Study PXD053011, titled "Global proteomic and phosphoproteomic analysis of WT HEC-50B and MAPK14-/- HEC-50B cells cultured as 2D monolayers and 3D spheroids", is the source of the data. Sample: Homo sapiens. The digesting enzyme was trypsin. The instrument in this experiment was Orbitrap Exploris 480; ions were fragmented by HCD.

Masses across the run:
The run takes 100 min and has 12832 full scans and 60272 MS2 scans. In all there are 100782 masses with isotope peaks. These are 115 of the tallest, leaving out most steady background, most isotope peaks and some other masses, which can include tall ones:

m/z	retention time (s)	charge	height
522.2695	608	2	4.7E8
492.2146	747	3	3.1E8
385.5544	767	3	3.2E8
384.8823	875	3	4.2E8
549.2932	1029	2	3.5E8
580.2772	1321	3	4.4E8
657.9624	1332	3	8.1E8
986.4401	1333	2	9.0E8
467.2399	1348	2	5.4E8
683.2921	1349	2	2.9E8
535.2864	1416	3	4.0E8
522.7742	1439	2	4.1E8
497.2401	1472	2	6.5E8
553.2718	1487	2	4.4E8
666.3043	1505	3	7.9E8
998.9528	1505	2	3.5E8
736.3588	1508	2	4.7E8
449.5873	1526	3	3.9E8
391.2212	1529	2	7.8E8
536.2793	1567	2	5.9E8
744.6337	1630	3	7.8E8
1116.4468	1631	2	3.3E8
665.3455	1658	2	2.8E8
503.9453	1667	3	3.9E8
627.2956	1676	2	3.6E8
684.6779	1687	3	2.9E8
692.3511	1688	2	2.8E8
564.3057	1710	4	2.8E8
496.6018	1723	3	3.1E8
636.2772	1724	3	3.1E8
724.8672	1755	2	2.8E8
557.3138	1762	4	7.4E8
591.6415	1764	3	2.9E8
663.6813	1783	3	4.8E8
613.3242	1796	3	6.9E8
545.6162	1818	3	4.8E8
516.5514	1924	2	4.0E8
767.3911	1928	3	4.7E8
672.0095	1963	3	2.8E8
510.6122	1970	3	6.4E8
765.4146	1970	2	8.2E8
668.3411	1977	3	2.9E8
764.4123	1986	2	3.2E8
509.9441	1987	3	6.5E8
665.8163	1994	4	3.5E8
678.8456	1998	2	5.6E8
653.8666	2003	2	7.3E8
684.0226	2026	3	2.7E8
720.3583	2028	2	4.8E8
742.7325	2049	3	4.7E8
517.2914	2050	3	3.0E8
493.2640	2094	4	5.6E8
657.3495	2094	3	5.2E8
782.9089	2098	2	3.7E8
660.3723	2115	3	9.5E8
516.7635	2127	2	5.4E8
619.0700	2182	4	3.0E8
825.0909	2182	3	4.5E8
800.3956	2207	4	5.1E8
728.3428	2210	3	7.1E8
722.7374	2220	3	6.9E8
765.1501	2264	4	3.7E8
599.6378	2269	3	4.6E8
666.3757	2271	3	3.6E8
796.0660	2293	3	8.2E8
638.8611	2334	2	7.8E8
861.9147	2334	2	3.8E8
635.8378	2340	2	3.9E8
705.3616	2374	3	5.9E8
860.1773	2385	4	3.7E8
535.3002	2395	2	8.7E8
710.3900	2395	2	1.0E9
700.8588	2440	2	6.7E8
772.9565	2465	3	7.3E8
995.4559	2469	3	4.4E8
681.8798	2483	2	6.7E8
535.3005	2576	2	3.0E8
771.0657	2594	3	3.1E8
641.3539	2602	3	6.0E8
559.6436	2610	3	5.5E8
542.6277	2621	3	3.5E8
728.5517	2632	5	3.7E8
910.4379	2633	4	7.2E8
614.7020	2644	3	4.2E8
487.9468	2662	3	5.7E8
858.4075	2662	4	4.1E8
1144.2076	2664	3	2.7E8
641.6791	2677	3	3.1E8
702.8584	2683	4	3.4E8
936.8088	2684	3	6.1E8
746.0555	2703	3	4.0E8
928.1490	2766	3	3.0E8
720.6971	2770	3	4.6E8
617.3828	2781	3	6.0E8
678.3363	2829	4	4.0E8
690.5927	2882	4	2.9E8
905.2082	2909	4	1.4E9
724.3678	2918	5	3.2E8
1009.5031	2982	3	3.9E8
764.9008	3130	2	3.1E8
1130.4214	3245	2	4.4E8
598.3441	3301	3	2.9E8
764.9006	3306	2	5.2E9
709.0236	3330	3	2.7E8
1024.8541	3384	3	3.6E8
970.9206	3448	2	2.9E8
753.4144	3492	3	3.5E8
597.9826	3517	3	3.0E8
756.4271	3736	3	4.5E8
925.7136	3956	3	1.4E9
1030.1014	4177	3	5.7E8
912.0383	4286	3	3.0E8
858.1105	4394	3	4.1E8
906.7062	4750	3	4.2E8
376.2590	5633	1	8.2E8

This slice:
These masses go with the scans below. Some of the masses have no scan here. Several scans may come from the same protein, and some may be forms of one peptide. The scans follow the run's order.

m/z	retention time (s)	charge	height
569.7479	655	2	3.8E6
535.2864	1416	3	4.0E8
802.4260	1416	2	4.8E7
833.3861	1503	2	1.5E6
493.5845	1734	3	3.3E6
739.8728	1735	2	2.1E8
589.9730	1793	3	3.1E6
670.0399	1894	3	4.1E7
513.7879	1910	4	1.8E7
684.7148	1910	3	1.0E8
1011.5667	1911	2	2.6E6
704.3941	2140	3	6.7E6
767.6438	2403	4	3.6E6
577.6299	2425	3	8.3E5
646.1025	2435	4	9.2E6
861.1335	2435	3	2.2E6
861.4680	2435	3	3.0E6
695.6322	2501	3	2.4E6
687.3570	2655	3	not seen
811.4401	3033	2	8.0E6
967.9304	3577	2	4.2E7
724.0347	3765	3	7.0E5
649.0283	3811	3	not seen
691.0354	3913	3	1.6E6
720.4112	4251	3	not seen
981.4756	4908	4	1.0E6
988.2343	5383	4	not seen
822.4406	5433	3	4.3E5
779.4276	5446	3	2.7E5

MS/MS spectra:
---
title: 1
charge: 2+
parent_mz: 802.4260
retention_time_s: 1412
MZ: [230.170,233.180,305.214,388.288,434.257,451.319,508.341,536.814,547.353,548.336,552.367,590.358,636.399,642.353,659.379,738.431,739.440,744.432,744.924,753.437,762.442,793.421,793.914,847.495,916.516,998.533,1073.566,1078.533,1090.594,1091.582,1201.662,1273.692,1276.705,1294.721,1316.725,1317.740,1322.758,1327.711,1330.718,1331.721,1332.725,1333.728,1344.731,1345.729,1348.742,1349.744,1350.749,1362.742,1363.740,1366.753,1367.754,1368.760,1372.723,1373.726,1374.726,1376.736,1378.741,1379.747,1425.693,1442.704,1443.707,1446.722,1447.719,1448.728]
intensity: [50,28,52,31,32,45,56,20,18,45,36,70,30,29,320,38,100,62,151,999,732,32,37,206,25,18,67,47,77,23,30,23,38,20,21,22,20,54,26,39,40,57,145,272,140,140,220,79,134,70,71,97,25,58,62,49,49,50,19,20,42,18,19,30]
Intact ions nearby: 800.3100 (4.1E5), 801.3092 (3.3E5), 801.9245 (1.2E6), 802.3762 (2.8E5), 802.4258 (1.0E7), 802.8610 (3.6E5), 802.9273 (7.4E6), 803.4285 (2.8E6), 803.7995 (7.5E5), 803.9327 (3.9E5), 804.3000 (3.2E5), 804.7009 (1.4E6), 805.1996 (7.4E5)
Possible peptides:
1. [TMTpro]-ERS[Phospho]PNQGK[TMTpro] (firm)
Source protein: Ribosome-binding protein 1 (RRBP1, Q9P2E9)
Fragment matches:
305.214  whole tag
434.257  b1
451.319  y1
508.341  y2
536.814  y7-H3PO4^2
590.358  b2
636.399  y3
659.379  b3-H3PO4
753.437  precursor-H3PO4^2
793.421  precursor-H2O^2
793.914  precursor-NH3^2
847.495  y5
916.516  y6-H3PO4
998.533  b6-H3PO4

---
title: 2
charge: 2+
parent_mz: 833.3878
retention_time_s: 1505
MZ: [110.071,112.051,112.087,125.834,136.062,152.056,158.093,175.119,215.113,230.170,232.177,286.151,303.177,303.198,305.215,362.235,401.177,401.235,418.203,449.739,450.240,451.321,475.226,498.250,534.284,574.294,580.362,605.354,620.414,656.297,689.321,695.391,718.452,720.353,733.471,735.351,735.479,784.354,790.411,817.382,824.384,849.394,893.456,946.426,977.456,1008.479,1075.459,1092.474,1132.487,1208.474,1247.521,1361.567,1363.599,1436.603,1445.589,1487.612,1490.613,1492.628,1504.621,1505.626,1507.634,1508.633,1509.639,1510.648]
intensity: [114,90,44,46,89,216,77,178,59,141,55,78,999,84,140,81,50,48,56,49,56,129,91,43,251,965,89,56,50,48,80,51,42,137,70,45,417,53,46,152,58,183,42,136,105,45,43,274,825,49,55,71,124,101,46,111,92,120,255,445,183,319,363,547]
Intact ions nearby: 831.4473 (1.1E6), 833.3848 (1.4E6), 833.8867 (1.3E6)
Possible peptides:
1. [TMTpro]-GGDGEEQDVGDAGR (firm)
Source protein: Leucine-rich repeat-containing protein 47 (LRRC47, Q8N1G4)
Fragment matches:
112.087  immonium R-NH3
158.093  y1-NH3
175.119  y1
215.113  y2-NH3
286.151  y3-NH3
303.177  y3
305.215  whole tag
362.235  b1
401.177  y4-NH3
418.203  y4
475.226  y5
534.284  b3
574.294  y6
689.321  y7
720.353  b5
817.382  y8
824.384  precursor-H2O^2
849.394  b6
946.426  y9
977.456  b7
1075.459  y10
1092.474  b8
1132.487  y11
1247.521  y12
1363.599  b11

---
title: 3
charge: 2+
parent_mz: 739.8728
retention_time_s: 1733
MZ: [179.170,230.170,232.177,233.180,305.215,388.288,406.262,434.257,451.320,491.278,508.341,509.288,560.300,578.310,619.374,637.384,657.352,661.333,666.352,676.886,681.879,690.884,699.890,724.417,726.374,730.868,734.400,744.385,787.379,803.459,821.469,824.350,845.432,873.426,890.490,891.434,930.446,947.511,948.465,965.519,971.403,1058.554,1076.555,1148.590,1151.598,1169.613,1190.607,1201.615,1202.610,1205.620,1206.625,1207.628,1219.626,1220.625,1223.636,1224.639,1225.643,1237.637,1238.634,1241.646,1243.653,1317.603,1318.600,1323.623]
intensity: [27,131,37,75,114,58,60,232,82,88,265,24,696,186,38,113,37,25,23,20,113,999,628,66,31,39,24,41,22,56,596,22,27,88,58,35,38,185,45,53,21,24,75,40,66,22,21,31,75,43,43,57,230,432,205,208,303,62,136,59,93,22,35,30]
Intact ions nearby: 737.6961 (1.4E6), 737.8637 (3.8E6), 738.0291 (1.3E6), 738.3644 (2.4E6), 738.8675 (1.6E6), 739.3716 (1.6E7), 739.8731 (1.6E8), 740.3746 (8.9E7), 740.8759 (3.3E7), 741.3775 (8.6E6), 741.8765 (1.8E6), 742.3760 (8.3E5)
Possible peptides:
1. [TMTpro]-EGS[Phospho]PSEGK[TMTpro] (firm)
Source protein: Ribosome-binding protein 1 (RRBP1, Q9P2E9)
Fragment matches:
305.215  whole tag
406.262  a1
434.257  b1
451.320  y1
491.278  b2
508.341  y2
560.300  b3-H3PO4
619.374  y3-H2O
637.384  y3
657.352  b4-H3PO4
690.884  precursor-H3PO4^2
724.417  y4
730.868  precursor-H2O^2
744.385  b5-H3PO4
803.459  y5-H2O
821.469  y5
824.350  b5-H2O
873.426  b6-H3PO4
890.490  y6-H3PO4
930.446  b7-H3PO4
947.511  y7-H3PO4
971.403  b6

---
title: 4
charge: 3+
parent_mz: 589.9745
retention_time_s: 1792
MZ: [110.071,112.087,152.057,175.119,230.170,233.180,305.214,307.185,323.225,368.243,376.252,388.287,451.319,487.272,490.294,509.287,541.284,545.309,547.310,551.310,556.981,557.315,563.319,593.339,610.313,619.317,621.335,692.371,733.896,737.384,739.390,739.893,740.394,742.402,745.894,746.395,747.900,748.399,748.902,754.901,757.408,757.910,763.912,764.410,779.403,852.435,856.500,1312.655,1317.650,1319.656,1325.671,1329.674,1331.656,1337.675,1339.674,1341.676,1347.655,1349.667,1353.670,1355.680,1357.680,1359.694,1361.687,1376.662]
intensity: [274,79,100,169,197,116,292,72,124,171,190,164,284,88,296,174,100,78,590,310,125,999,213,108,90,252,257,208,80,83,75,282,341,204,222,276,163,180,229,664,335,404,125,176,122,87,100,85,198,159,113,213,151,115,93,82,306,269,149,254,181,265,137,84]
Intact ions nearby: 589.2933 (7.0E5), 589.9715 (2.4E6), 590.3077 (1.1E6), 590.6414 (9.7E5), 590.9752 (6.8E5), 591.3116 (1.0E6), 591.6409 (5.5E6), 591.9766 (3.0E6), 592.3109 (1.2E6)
Possible peptides:
1. [TMTpro]-ANMASSS[Phospho]QRK[TMTpro] (fair)
2. [TMTpro]-ANMASS[Phospho]SQRK[TMTpro] (speculative)
The site of the modification is ambiguous.
Source protein: Centrin-2 (CETN2, P41208)
Fragment matches (best match):
112.087  immonium R-NH3
305.214  whole tag
368.243  y3^2
376.252  b1
451.319  y1
490.294  b2
557.315  precursor-H3PO4^3
593.339  a3
610.313  b9-H3PO4^2
621.335  b3
692.371  b4
779.403  b5

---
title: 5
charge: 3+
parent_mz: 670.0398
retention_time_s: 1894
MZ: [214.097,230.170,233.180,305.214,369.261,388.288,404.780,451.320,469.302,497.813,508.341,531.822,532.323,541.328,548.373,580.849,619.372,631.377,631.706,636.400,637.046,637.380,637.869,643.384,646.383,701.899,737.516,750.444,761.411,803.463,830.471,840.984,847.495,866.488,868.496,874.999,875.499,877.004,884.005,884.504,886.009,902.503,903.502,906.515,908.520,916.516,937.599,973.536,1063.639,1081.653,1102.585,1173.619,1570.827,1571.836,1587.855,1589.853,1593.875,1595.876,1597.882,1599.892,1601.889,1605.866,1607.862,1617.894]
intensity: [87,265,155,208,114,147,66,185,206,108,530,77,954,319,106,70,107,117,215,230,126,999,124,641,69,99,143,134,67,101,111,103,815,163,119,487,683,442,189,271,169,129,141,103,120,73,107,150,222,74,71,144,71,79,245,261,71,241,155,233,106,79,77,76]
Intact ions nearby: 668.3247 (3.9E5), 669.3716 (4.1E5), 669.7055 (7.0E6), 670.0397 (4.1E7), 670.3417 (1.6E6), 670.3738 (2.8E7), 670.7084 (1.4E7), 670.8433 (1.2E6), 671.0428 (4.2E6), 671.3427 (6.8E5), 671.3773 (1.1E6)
Possible peptides:
1. [TMTpro]-K[TMTpro]AEGS[Phospho]PNQGK[TMTpro] (firm)
Source protein: Ribosome-binding protein 1 (RRBP1, Q9P2E9)
Fragment matches:
305.214  whole tag
369.261  b1^2
404.780  b2^2
451.320  y1
469.302  b3^2
497.813  b4^2
508.341  y2
532.323  b5-H3PO4^2
580.849  b6-H3PO4^2
619.372  y3-NH3
636.400  y3
637.380  precursor-H3PO4^3
637.869  b7-H3PO4^2
701.899  b8-H3PO4^2
737.516  b1
750.444  y4
830.471  y5-NH3
847.495  y5
916.516  y6-H3PO4
937.599  b3
973.536  y7-H3PO4
1063.639  b5-H3PO4
1102.585  y8-H3PO4
1173.619  y9-H3PO4

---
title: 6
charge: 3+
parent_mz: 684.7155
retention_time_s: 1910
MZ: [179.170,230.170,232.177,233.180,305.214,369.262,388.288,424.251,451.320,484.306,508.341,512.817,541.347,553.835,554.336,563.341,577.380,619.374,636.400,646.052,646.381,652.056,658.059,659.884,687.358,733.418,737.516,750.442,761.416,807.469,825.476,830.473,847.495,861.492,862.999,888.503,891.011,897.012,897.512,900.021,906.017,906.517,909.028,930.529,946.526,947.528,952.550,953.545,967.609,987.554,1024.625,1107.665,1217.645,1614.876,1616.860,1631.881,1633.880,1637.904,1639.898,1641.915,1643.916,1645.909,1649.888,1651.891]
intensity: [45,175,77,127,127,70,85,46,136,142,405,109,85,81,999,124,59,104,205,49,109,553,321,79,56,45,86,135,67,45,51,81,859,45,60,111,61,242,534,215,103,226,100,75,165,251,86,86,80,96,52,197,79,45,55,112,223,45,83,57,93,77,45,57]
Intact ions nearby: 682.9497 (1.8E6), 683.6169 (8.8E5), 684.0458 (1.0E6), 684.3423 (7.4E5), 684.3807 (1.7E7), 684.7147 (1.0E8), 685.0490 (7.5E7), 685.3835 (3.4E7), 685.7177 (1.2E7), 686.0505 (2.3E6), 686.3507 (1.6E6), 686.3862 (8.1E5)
Possible peptides:
1. [TMTpro]-K[TMTpro]TEGT[Phospho]PNQGK[TMTpro] (firm)
Source protein: Ribosome-binding protein 1 (RRBP1, Q9P2E9)
Fragment matches:
305.214  whole tag
369.262  b1^2
424.251  y5^2
451.320  y1
484.306  b3^2
508.341  y2
512.817  b4^2
554.336  b5-H3PO4^2
619.374  y3-NH3
636.400  y3
652.056  precursor-H3PO4^3
659.884  b7-H3PO4^2
733.418  y4-NH3
737.516  b1
750.442  y4
830.473  y5-NH3
847.495  y5
930.529  y6-H3PO4
967.609  b3
987.554  y7-H3PO4
1024.625  b4
1107.665  b5-H3PO4
1217.645  y9-H3PO4

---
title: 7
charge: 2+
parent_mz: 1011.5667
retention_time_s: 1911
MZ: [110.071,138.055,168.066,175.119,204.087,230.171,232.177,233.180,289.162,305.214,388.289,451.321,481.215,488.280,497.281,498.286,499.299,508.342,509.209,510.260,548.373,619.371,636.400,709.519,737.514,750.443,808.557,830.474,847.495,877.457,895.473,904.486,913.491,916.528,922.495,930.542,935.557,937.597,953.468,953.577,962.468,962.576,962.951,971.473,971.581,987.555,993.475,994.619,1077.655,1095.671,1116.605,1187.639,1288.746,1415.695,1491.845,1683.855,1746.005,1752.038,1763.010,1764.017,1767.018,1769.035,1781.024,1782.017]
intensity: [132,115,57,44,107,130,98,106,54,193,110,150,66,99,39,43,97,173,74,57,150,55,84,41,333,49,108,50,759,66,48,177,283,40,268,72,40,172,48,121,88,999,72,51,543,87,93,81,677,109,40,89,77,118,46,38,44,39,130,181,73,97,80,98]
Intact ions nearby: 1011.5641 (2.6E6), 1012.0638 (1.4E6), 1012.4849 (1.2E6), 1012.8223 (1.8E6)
Possible peptides:
1. [TMTpro]-K[TMTpro]AEGT[Phospho]PNQGK[TMTpro] (firm)
Source protein: Ribosome-binding protein 1 (RRBP1, Q9P2E9)
Fragment matches:
305.214  whole tag
451.321  y1
508.342  y2
619.371  y3-NH3
636.400  y3
709.519  a1
737.514  b1
750.443  y4
808.557  b2
830.474  y5-NH3
847.495  y5
937.597  b3
962.576  precursor-H3PO4^2
987.555  y7-H3PO4
994.619  b4
1077.655  b5-H3PO4
1116.605  y8-H3PO4
1187.639  y9-H3PO4
1288.746  b7-H3PO4

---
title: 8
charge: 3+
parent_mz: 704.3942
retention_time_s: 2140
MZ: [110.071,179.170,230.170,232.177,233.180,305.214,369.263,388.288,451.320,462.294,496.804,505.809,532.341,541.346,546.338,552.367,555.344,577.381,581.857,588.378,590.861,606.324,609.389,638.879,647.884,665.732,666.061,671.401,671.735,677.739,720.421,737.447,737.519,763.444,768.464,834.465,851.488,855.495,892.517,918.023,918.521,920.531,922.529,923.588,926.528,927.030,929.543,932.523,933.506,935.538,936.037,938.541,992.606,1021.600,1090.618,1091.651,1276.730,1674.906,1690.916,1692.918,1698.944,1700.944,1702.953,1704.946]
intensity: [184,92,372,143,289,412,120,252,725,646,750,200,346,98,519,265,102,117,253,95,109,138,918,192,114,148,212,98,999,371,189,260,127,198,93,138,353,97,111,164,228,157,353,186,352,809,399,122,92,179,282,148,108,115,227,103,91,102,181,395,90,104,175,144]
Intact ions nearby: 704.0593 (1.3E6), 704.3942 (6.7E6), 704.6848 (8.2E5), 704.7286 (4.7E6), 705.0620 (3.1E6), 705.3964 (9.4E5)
Possible peptides:
1. [TMTpro]-K[TMTpro]ADS[Phospho]VANQGTK[TMTpro] (firm)
Source protein: Ribosome-binding protein 1 (RRBP1, Q9P2E9)
Fragment matches:
305.214  whole tag
369.263  b1^2
451.320  y1
462.294  b3^2
496.804  b4-H3PO4^2
546.338  b5-H3PO4^2
552.367  y2
581.857  b6-H3PO4^2
609.389  y3
638.879  b7-H3PO4^2
671.735  precursor-H3PO4^3
720.421  y4-NH3
737.447  y4
737.519  b1
834.465  y5-NH3
851.488  y5
922.529  y6
923.588  b3
992.606  b4-H3PO4
1021.600  y7
1090.618  y8-H3PO4

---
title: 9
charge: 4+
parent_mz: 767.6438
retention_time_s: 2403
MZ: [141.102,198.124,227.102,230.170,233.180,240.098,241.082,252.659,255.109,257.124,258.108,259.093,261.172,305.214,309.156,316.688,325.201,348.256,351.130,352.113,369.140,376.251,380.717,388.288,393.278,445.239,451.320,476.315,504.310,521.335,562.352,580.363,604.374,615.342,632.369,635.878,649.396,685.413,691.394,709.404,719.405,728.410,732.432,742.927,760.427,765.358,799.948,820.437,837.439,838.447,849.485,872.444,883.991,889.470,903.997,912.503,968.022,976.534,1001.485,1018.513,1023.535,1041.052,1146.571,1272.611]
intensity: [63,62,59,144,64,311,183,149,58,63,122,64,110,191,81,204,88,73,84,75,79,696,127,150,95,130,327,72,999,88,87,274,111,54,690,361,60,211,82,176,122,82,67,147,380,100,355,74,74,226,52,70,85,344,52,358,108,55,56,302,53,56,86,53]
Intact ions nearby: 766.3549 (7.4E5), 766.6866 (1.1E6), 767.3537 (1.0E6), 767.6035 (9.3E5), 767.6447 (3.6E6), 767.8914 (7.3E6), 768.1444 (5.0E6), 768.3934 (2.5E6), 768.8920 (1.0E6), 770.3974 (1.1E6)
Possible peptides:
1. [TMTpro]-AQQQEEQGS[Phospho]VNDVK[TMTpro]EEEK[TMTpro] (firm)
Source protein: Ribosomal biogenesis protein LAS1L (LAS1L, Q9Y4W2)
Fragment matches:
240.098  internal QE-H2O
241.082  internal EE-H2O
257.124  internal QQ
258.108  internal QE
259.093  internal EE
305.214  whole tag
348.256  a1
376.251  b1
451.320  y1
476.315  a2
504.310  b2
562.352  y2-H2O
580.363  y2
604.374  a3
615.342  b3-NH3
632.369  b3
635.878  y5^2
685.413  y6^2
691.394  y3-H2O
709.404  y3
732.432  a4
742.927  y7^2
760.427  b4
799.948  y8^2
820.437  y4-H2O
838.447  y4
849.485  y9^2
872.444  b5-NH3
883.991  y10-H3PO4^2
889.470  b5
912.503  y11-H3PO4^2
976.534  y12-H3PO4^2
1001.485  b6-NH3
1018.513  b6
1041.052  y13-H3PO4^2
1146.571  b7
1272.611  b9-H3PO4

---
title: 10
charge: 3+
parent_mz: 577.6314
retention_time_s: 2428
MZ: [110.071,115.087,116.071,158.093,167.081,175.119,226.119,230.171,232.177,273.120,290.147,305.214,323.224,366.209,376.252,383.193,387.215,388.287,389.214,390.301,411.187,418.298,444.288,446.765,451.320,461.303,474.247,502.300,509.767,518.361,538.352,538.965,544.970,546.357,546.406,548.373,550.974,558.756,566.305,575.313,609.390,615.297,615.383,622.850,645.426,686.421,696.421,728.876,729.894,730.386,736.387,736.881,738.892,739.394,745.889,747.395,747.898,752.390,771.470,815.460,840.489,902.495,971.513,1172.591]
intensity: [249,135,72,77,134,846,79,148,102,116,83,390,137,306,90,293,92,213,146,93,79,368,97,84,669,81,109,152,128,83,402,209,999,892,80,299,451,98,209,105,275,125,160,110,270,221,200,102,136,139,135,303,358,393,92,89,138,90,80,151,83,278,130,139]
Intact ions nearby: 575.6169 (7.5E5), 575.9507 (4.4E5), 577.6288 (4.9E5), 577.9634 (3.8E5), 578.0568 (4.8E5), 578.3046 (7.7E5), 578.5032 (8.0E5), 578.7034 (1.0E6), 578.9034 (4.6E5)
Possible peptides:
1. [TMTpro]-RSNS[Phospho]SEALLVDR (good)
Source protein: Coiled-coil domain-containing protein 120 (CCDC120, Q96HB5)
Fragment matches:
158.093  y1-NH3
175.119  y1
273.120  y2-NH3
290.147  y2
305.214  whole tag
366.209  b4-H3PO4^2
389.214  y3
474.247  b6-H3PO4^2
502.300  y4
509.767  b7-H3PO4^2
544.970  precursor-H3PO4^3
558.756  b7^2
566.305  b8-H3PO4^2
615.297  b8^2
615.383  y5
622.850  b9-H3PO4^2
686.421  y6
729.894  b11-H3PO4^2
815.460  y7
902.495  y8
971.513  y9-H3PO4
1172.591  y11-H3PO4

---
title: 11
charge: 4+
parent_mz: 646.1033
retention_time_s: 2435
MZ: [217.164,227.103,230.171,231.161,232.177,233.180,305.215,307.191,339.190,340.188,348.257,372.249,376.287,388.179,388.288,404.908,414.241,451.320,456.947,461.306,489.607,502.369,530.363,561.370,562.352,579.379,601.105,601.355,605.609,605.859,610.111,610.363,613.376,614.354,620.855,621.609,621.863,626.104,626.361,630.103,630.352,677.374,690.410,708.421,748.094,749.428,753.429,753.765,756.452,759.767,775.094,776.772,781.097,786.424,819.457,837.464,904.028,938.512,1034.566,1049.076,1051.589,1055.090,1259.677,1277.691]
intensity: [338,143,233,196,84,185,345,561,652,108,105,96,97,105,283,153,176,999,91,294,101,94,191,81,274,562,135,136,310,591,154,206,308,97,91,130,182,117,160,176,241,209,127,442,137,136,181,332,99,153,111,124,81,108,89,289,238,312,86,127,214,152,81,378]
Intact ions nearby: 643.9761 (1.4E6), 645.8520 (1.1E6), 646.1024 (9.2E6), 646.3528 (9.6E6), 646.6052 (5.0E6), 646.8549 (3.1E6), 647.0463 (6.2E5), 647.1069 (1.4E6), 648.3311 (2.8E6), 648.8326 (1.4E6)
Possible peptides:
1. [TMTpro]-RM[Oxidation]S[Phospho]PK[TMTpro]PELTEEQK[TMTpro] (firm)
Source protein: Centrin-2 (CETN2, P41208)
Fragment matches:
227.103  internal PE
231.161  b1^2
305.215  whole tag
339.190  b3-H3PO4^2
340.188  internal PEL
388.179  b3^2
451.320  y1
502.369  internal PK[TMTpro]-CO
530.363  internal PK[TMTpro]
561.370  y2-H2O
562.352  y2-NH3
579.379  y2
621.609  precursor-H3PO4^4
621.863  precursor-H3PO4^4+i
630.103  precursor-CH4SO^4
630.352  precursor-CH4SO^4+i
677.374  b3-H3PO4
690.410  y3-H2O
708.421  y3
819.457  y4-H2O
837.464  y4
904.028  y10^2
938.512  y5
1034.566  y6-NH3
1051.589  y6
1259.677  y8-H2O
1277.691  y8

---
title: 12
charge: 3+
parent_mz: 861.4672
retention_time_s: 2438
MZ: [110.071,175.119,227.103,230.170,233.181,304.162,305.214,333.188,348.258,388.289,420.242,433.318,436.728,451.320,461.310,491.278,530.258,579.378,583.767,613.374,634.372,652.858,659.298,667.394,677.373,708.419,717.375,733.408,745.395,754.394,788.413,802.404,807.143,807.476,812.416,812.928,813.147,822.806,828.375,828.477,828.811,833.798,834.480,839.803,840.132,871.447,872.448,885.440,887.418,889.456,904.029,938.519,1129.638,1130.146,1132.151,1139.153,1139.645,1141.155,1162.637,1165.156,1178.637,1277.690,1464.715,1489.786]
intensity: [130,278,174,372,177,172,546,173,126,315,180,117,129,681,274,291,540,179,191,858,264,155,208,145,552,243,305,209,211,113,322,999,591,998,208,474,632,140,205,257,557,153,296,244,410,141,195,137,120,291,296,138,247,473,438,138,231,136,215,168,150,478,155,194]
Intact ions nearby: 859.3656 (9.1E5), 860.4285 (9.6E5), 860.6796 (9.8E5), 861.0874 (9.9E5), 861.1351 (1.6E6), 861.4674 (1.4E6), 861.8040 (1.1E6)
Possible peptides:
1. [TMTpro]-RM[Oxidation]S[Phospho]PK[TMTpro]PELTEEQK[TMTpro] with an M+1 precursor (firm)
Source protein: Centrin-2 (CETN2, P41208)
Fragment matches:
305.214  whole tag
433.318  a1
451.320  y1
461.310  b1
579.378  y2
652.858  b5^2
677.373  b3-H3PO4
708.419  y3
828.477  precursor-H3PO4^3
828.811  precursor-H3PO4^3+i
839.803  precursor-CH4SO^3
840.132  precursor-CH4SO^3+i
904.029  y10^2
938.519  y5
1162.637  y7-H2O
1277.690  y8

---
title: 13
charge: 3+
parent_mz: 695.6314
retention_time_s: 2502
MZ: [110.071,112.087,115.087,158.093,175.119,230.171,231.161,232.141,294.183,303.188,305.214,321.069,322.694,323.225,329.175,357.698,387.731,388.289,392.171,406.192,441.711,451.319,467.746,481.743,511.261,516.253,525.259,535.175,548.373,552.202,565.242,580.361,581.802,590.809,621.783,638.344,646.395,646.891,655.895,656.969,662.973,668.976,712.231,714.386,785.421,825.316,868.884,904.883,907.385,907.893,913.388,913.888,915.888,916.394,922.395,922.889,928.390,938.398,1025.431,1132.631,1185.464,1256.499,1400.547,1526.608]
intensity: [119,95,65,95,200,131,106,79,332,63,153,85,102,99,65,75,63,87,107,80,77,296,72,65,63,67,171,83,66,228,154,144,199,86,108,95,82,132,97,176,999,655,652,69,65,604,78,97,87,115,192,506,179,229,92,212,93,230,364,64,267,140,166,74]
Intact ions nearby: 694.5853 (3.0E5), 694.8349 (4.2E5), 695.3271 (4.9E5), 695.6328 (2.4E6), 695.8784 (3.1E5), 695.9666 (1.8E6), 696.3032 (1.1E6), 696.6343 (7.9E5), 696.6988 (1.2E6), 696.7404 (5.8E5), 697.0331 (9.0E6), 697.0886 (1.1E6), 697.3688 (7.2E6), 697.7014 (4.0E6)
Possible peptides:
1. [TMTpro]-RGS[Phospho]GSAC[Carbamidomethyl]SLLC[Carbamidomethyl]C[Carbamidomethyl]C[Carbamidomethyl]GR (good)
Source protein: Mucolipin-1 (MCOLN1, Q9GZU1)
Fragment matches:
112.087  immonium R-NH3
158.093  y1-NH3
175.119  y1
231.161  b1^2
232.141  y2
294.183  b3-H3PO4^2
305.214  whole tag
321.069  internal C[Carbamidomethyl]C[Carbamidomethyl]
322.694  b4-H3PO4^2
392.171  y3
406.192  b5-H2O^2
441.711  b6-H2O^2
481.743  b7-H3PO4^2
525.259  b8-H3PO4^2
535.175  y4-NH3
552.202  y4
565.242  b8-H2O^2
581.802  b9-H3PO4^2
621.783  b9-H2O^2
638.344  b10-H3PO4^2
662.973  precursor-H3PO4^3
712.231  y5
825.316  y6
938.398  y7
1025.431  y8
1185.464  y9
1256.499  y10
1400.547  y12
1526.608  y14-H3PO4

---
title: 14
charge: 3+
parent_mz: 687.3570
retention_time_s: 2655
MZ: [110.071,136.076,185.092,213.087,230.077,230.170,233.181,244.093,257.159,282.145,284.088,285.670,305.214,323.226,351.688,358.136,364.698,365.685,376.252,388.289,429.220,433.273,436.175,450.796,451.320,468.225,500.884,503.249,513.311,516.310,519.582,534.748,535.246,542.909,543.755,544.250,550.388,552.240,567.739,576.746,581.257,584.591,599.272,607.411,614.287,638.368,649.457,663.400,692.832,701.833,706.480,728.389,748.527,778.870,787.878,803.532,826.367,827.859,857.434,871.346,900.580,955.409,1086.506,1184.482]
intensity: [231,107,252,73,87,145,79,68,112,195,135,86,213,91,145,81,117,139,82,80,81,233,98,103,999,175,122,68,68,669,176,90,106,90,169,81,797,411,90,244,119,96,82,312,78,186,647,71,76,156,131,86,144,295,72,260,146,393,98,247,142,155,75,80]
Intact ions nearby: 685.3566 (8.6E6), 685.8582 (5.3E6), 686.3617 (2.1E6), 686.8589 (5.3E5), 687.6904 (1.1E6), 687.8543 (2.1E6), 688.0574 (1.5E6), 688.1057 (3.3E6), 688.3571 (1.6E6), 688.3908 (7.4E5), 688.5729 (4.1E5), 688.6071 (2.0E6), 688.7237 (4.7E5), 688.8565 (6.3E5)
Possible peptides:
1. [TMTpro]-QT[Phospho]PDENDQVVVK[TMTpro] (firm)
Source protein: Insulin-like growth factor 2 mRNA-binding protein 3 (IGF2BP3, O00425)
Fragment matches:
305.214  whole tag
358.136  internal NDQ
433.273  b1
451.320  y1
516.310  b2-H3PO4
550.388  y2
614.287  b2
649.457  y3
728.389  b4-H3PO4
748.527  y4
826.367  b4
857.434  b5-H3PO4
955.409  b5
1086.506  b7-H3PO4
1184.482  b7

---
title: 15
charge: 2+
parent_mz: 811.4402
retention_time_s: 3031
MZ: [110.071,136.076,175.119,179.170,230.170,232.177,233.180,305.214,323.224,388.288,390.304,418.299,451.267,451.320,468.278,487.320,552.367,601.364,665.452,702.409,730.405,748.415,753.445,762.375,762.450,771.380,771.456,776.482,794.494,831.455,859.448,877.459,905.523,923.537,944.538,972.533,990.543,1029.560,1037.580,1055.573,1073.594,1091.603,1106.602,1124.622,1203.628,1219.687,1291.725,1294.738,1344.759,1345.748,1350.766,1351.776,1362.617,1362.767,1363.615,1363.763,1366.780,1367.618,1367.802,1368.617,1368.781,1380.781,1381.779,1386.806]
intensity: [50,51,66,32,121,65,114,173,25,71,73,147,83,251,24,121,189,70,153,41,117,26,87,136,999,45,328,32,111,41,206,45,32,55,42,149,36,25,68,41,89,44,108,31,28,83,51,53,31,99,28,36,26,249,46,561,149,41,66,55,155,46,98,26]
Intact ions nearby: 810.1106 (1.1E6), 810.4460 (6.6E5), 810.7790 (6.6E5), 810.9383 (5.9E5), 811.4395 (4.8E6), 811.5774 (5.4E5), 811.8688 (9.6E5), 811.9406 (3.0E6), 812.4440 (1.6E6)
Possible peptides:
1. [TMTpro]-RAS[Phospho]EEITK[TMTpro] (fair)
2. [TMTpro]-LS[Phospho]GWELTK[TMTpro] (speculative)
The fragments do not clearly separate these candidates.
Fragment matches (best match):
305.214  whole tag
451.320  y1
552.367  y2
665.452  y3
762.450  precursor-H3PO4^2
776.482  y4-H2O
794.494  y4
905.523  y5-H2O
923.537  y5
1073.594  b7-H3PO4

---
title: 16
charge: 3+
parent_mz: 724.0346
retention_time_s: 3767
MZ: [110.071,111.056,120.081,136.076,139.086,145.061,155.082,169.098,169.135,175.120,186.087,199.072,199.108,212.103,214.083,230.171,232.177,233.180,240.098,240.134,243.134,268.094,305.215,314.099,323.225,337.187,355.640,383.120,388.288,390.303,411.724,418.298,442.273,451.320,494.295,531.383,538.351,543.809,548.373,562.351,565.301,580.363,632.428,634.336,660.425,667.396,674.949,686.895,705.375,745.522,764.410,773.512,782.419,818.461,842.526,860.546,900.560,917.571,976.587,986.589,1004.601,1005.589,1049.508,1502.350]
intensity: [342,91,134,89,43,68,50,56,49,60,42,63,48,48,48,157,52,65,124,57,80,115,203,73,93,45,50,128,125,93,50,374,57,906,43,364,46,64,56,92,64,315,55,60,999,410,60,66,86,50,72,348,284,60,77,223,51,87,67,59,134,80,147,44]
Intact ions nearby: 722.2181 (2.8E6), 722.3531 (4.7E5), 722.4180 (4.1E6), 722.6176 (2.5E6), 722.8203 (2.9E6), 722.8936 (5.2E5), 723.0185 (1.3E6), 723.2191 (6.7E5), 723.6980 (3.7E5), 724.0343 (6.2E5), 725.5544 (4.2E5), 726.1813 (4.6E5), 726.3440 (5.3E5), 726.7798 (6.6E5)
Possible peptides:
1. [TMTpro]-ILELSGSSS[Phospho]EDSEK[TMTpro] with an M+1 precursor (tentative)
2. [TMTpro]-ILELSGSS[Phospho]SEDSEK[TMTpro] with an M+1 precursor (speculative)
3. [TMTpro]-ILELSGS[Phospho]SSEDSEK[TMTpro] with an M+1 precursor (speculative)
The site of the modification is ambiguous.
Source protein: DNA-dependent protein kinase catalytic subunit (PRKDC, P78527)
Fragment matches (best match):
145.061  internal SG
243.134  internal LE
305.215  whole tag
390.303  a1
418.298  b1
451.320  y1
531.383  b2
562.351  y2-H2O
580.363  y2
632.428  a3
660.425  b3
667.396  y3
764.410  y4-H2O
773.512  b4
782.419  y4
842.526  b5-H2O
860.546  b5
917.571  b6
986.589  b7-H2O
1004.601  b7

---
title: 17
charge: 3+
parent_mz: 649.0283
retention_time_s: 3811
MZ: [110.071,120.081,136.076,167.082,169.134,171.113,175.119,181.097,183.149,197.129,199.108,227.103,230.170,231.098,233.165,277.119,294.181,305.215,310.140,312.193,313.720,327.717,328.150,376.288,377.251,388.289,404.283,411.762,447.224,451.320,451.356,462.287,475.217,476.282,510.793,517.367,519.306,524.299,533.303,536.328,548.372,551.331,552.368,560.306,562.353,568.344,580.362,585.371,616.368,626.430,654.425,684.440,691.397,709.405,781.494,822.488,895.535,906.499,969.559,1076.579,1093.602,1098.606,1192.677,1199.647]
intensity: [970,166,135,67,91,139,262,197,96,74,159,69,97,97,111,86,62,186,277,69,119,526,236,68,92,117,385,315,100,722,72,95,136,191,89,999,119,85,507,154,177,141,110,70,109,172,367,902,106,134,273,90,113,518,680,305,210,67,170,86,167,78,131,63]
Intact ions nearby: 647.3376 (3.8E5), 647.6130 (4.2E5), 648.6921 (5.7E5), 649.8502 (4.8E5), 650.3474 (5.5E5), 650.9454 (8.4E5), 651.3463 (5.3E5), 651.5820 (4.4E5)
Possible peptides:
1. [TMTpro]-VLHVS[Phospho]ENPVPLTVR with an M+1 precursor (firm)
Source protein: Leucine-rich repeat-containing protein 47 (LRRC47, Q8N1G4)
Fragment matches:
110.071  immonium H
169.134  internal PV-CO
175.119  y1
197.129  internal PV
294.181  internal PVP
305.215  whole tag
312.193  internal PLT
327.717  b3^2
376.288  a1
377.251  b4^2
404.283  b1
411.762  b5-H3PO4^2
476.282  b6-H3PO4^2
517.367  b2
533.303  b7-H3PO4^2
568.344  y5-NH3
585.371  y5
626.430  a3
654.425  b3
684.440  y6
781.494  y7
895.535  y8
1093.602  y10-H3PO4
1192.677  y11-H3PO4

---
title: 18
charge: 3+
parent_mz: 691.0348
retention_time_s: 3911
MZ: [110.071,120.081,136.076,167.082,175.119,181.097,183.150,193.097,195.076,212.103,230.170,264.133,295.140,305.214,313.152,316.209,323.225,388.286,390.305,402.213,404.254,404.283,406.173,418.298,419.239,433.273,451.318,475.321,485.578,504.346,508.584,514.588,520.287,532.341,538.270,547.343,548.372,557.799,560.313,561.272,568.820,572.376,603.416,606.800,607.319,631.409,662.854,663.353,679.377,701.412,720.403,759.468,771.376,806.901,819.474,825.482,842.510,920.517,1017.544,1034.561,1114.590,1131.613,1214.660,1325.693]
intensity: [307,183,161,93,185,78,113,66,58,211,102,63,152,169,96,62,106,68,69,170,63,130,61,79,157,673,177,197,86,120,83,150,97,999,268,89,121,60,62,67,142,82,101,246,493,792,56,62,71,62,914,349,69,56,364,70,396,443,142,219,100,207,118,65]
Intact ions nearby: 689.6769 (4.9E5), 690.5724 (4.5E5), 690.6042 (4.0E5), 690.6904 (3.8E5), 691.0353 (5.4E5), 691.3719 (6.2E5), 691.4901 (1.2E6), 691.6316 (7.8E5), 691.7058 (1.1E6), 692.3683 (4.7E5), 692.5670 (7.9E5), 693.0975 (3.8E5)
Possible peptides:
1. [TMTpro]-QVVQT[Phospho]PNTVLSTPFR (firm)
Source protein: Cell division cycle 5-like protein (CDC5L, Q99459)
Fragment matches:
120.081  immonium F
175.119  y1
212.103  internal PN
295.140  internal PNT-H2O
305.214  whole tag
313.152  internal PNT
402.213  y3-NH3
419.239  y3
433.273  b1
504.346  a2
520.287  y4
532.341  b2
557.799  y10-NH3^2
603.416  a3
607.319  y5
631.409  b3
720.403  y6
759.468  b4
819.474  y7
842.510  b5-H3PO4
920.517  y8
1017.544  y9-NH3
1034.561  y9
1114.590  y10-NH3
1131.613  y10
1214.660  y11-H3PO4

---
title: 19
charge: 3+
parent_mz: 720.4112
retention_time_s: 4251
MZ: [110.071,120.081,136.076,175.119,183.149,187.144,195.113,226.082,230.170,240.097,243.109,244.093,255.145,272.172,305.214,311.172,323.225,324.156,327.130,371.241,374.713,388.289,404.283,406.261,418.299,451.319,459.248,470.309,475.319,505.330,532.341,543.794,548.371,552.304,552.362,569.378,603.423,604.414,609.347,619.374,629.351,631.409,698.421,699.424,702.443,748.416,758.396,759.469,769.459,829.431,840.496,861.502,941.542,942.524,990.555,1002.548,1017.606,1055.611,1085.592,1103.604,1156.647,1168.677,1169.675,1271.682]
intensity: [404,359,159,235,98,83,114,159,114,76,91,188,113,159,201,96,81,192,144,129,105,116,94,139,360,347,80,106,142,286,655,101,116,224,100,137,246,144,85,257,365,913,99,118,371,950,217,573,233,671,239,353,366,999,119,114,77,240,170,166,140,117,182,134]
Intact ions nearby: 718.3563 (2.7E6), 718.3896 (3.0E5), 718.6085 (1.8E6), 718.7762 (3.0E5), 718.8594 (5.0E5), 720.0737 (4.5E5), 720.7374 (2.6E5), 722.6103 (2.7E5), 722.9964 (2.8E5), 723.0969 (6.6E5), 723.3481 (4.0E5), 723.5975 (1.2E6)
Possible peptides:
1. [TMTpro]-TVNELQNLSSAEVVVPR (good)
Source protein: Insulin-like growth factor 2 mRNA-binding protein 3 (IGF2BP3, O00425)
Fragment matches:
175.119  y1
255.145  y2-NH3
272.172  y2
305.214  whole tag
371.241  y3
406.261  b1
470.309  y4
505.330  b2
569.378  y5
619.374  b3
698.421  y6
748.416  b4
769.459  y7
861.502  b5
1085.592  b7-H2O
1103.604  b7
Likely interfering peptide: [TMTpro]-IGGVQQDTILAEGLHFR (3+), giving y3 459.248, b2 475.319, b3 532.341, y5 629.351, b4 631.409, y6 758.396, b5 759.469, y7 829.431, y10 1156.647, y11 1271.682

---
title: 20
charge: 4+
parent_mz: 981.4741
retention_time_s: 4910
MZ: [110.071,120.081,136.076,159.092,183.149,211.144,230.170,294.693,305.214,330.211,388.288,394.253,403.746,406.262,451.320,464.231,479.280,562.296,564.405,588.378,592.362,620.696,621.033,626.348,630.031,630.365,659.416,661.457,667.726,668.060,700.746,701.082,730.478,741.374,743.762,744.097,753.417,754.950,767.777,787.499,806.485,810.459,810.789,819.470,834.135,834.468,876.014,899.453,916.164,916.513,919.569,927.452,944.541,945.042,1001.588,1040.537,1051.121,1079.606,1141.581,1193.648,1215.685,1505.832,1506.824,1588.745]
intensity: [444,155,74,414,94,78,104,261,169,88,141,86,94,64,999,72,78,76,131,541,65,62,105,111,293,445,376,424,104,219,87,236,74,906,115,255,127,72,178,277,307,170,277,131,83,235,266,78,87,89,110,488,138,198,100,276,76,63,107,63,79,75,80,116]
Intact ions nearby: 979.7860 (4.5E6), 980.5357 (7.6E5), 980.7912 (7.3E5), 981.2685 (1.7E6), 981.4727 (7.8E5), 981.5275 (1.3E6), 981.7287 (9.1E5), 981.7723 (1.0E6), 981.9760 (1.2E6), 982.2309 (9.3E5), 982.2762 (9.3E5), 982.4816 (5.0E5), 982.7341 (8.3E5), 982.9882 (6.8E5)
Possible peptides:
1. [TMTpro]-SSFDWLTGSSTDPLVDHTS[Phospho]PSSDSLLFAHK[TMTpro] (fair)
2. [TMTpro]-SSFDWLTGSSTDPLVDHT[Phospho]SPSSDSLLFAHK[TMTpro] (speculative)
The site of the modification is ambiguous.
Source protein: DNA-dependent protein kinase catalytic subunit (PRKDC, P78527), if the peptide is right
Fragment matches (best match):
110.071  immonium H
120.081  immonium F
159.092  immonium W
183.149  internal PL-CO
211.144  internal PL
294.693  y2^2
305.214  whole tag
330.211  y3^2
403.746  y4^2
451.320  y1
479.280  b2
562.296  internal PLVDH
588.378  y2
626.348  b3
659.416  y3
741.374  b4
753.417  y11^2
806.485  y4
899.453  a5
919.569  y5
927.452  b5
1040.537  b6
1141.581  b7
1505.832  y11
1506.824  y11+i
1588.745  b12

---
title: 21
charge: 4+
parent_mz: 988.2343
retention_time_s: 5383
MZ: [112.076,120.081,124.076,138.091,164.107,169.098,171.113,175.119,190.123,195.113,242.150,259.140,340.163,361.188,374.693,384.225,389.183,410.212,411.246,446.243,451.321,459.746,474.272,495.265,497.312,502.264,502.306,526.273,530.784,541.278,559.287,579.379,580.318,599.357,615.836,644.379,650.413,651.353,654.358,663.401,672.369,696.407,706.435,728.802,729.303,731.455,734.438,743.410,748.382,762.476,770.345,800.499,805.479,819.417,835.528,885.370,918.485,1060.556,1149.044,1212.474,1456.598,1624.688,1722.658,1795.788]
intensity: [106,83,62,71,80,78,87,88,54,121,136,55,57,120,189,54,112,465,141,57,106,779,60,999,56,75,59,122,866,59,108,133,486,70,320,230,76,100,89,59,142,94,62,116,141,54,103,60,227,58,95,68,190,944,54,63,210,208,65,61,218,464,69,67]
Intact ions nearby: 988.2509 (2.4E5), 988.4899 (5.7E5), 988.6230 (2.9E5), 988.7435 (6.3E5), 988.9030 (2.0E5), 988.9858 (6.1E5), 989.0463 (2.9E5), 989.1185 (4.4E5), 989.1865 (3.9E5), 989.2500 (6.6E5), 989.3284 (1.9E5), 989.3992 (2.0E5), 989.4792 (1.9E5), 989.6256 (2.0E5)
Possible peptides:
1. [TMTpro]-EAGEGAVAAVAAALAPSGFLGLPAPFS[Phospho]EEDEDDVHR (good)
Source protein: Transcription factor E4F1 (E4F1, Q66K89)
Fragment matches:
120.081  immonium F
175.119  y1
242.150  internal AVA
389.183  internal PSGF
411.246  y3
502.264  internal PSGFL
526.273  y4
559.287  internal PSGFLG
728.802  y12-H3PO4^2
729.303  y12-H3PO4^2+i
748.382  b5
770.345  y6
819.417  b6
885.370  y7
918.485  b7
1060.556  b9
1212.474  y10-H3PO4
1456.598  y12-H3PO4
1624.688  y14-H3PO4
1722.658  y14

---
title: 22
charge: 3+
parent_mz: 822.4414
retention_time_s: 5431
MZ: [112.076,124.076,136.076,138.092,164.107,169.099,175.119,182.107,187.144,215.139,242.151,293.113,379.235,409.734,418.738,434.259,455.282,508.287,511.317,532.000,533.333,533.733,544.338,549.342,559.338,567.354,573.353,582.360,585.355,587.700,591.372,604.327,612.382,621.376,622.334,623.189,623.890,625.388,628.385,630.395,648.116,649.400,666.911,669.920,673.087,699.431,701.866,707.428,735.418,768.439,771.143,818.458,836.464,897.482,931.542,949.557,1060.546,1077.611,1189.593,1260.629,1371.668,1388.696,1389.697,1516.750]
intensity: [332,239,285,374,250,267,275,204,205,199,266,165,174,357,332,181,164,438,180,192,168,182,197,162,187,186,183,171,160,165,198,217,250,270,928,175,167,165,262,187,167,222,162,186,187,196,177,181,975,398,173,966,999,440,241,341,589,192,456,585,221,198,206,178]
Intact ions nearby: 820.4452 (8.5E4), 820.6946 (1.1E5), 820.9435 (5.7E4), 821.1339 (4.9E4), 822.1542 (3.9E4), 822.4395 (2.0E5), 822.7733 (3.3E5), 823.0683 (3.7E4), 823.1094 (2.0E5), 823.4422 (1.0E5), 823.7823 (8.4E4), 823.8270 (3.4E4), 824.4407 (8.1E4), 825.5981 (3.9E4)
Possible peptides:
1. [TMTpro]-ESTITLQQAEYEFLSFVR (good)
Source protein: Oligoribonuclease, mitochondrial (REXO2, Q9Y3B8)
Fragment matches:
136.076  immonium Y
175.119  y1
187.144  internal TI-CO
215.139  internal TI
242.151  internal LQ
293.113  internal EY
434.259  b1
508.287  y4
604.327  b3-H2O
621.376  y5
622.334  b3
707.428  a4
735.418  b4
768.439  y6
818.458  b5-H2O
836.464  b5
897.482  y7
931.542  b6-H2O
949.557  b6
1060.546  y8
1077.611  b7
1189.593  y9
1260.629  y10
1371.668  y11-NH3
1388.696  y11
1389.697  y11+i
1516.750  y12

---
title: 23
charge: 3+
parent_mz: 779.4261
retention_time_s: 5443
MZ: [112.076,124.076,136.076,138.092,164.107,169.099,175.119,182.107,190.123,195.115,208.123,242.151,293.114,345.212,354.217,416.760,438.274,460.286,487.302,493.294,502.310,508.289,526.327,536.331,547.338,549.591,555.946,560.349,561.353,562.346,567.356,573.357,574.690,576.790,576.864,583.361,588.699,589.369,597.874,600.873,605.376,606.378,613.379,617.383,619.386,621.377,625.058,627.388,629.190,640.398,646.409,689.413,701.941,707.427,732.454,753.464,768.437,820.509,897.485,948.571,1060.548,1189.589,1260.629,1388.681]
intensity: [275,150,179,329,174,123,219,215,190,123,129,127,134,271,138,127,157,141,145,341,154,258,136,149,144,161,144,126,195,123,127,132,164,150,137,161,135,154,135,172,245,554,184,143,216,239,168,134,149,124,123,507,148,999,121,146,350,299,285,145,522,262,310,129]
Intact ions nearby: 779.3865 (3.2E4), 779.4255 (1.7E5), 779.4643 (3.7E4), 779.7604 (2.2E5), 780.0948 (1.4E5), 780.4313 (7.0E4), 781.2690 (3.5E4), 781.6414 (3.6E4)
Compared with scan 22, the neutral mass is about 129.05 Da lighter. Shared peaks include that scan's y4, y5, y6, y7, y8, y9, y10 and y11. Shifted by that mass: scan 22's b3 to 493.294 (b2 here), b4 to 606.378 (b3 here), b5 to 707.427 (b4 here), b6 to 820.509 (b5 here), b7 to 948.571 (b6 here).
Possible peptides:
1. [TMTpro]-STITLQQAEYEFLSFVR (good)
Source protein: Oligoribonuclease, mitochondrial (REXO2, Q9Y3B8)
Fragment matches:
136.076  immonium Y
175.119  y1
242.151  internal LQ
293.114  internal EY
493.294  b2
508.289  y4
606.378  b3
621.377  y5
689.413  b4-H2O
707.427  b4
768.437  y6
820.509  b5
897.485  y7
948.571  b6
1060.548  y8
1189.589  y9
1260.629  y10
1388.681  y11

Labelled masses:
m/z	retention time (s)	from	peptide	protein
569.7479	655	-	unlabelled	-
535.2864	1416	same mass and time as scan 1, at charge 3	[TMTpro]-ERS[Phospho]PNQGK[TMTpro]	RRBP1
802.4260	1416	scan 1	[TMTpro]-ERS[Phospho]PNQGK[TMTpro]	RRBP1
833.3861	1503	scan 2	[TMTpro]-GGDGEEQDVGDAGR	LRRC47
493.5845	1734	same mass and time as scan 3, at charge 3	[TMTpro]-EGS[Phospho]PSEGK[TMTpro]	RRBP1
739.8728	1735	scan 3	[TMTpro]-EGS[Phospho]PSEGK[TMTpro]	RRBP1
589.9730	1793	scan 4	[TMTpro]-ANMASSS[Phospho]QRK[TMTpro] (site uncertain)	CETN2
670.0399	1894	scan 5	[TMTpro]-K[TMTpro]AEGS[Phospho]PNQGK[TMTpro]	RRBP1
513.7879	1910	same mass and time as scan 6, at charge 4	[TMTpro]-K[TMTpro]TEGT[Phospho]PNQGK[TMTpro]	RRBP1
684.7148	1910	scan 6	[TMTpro]-K[TMTpro]TEGT[Phospho]PNQGK[TMTpro]	RRBP1
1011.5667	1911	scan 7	[TMTpro]-K[TMTpro]AEGT[Phospho]PNQGK[TMTpro]	RRBP1
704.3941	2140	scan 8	[TMTpro]-K[TMTpro]ADS[Phospho]VANQGTK[TMTpro]	RRBP1
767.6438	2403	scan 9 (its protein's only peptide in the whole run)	[TMTpro]-AQQQEEQGS[Phospho]VNDVK[TMTpro]EEEK[TMTpro]	LAS1L (rests on one peptide)
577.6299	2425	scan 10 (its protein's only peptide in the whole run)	[TMTpro]-RSNS[Phospho]SEALLVDR	CCDC120 (rests on one peptide)
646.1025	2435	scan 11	[TMTpro]-RM[Oxidation]S[Phospho]PK[TMTpro]PELTEEQK[TMTpro]	CETN2
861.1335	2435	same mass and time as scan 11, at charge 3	[TMTpro]-RM[Oxidation]S[Phospho]PK[TMTpro]PELTEEQK[TMTpro]	CETN2
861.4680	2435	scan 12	[TMTpro]-RM[Oxidation]S[Phospho]PK[TMTpro]PELTEEQK[TMTpro] with an M+1 precursor	CETN2
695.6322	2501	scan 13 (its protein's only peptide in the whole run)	[TMTpro]-RGS[Phospho]GSAC[Carbamidomethyl]SLLC[Carbamidomethyl]C[Carbamidomethyl]C[Carbamidomethyl]GR	MCOLN1 (rests on one peptide)
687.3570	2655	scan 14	[TMTpro]-QT[Phospho]PDENDQVVVK[TMTpro]	IGF2BP3
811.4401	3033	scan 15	[TMTpro]-RAS[Phospho]EEITK[TMTpro] (uncertain)	-
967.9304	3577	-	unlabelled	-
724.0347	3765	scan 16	[TMTpro]-ILELSGSSS[Phospho]EDSEK[TMTpro] with an M+1 precursor (site uncertain)	PRKDC
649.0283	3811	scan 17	[TMTpro]-VLHVS[Phospho]ENPVPLTVR with an M+1 precursor	LRRC47
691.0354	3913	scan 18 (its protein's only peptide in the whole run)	[TMTpro]-QVVQT[Phospho]PNTVLSTPFR	CDC5L (rests on one peptide)
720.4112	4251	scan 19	[TMTpro]-TVNELQNLSSAEVVVPR	IGF2BP3
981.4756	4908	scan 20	[TMTpro]-SSFDWLTGSSTDPLVDHTS[Phospho]PSSDSLLFAHK[TMTpro] (uncertain)	PRKDC, if the peptide is right
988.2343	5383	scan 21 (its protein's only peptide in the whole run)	[TMTpro]-EAGEGAVAAVAAALAPSGFLGLPAPFS[Phospho]EEDEDDVHR	E4F1 (rests on one peptide)
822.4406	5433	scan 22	[TMTpro]-ESTITLQQAEYEFLSFVR	REXO2
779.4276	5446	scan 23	[TMTpro]-STITLQQAEYEFLSFVR	REXO2

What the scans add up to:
- Scans 1, 3, 5, 6, 7 and 8: 6 peptides of Ribosome-binding protein 1 (RRBP1, Q9P2E9). These scans cover residues 221-240, 531-538, 549-559 and 571-588 of its 1410 residues.
- Scans 2 and 17: 2 peptides of Leucine-rich repeat-containing protein 47 (LRRC47, Q8N1G4). These scans cover residues 293-306 and 311-324 of its 583 residues.
- Scans 4, 11 and 12: 2 peptides of Centrin-2 (CETN2, P41208). These scans cover residues 8-30 of its 172 residues.
- Scans 14 and 19: 2 peptides of Insulin-like growth factor 2 mRNA-binding protein 3 (IGF2BP3, O00425). These scans cover residues 509-525 and 527-538 of its 579 residues.
- Scans 22 and 23: 2 peptides of Oligoribonuclease, mitochondrial (REXO2, Q9Y3B8). These scans cover residues 112-129 of its 237 residues.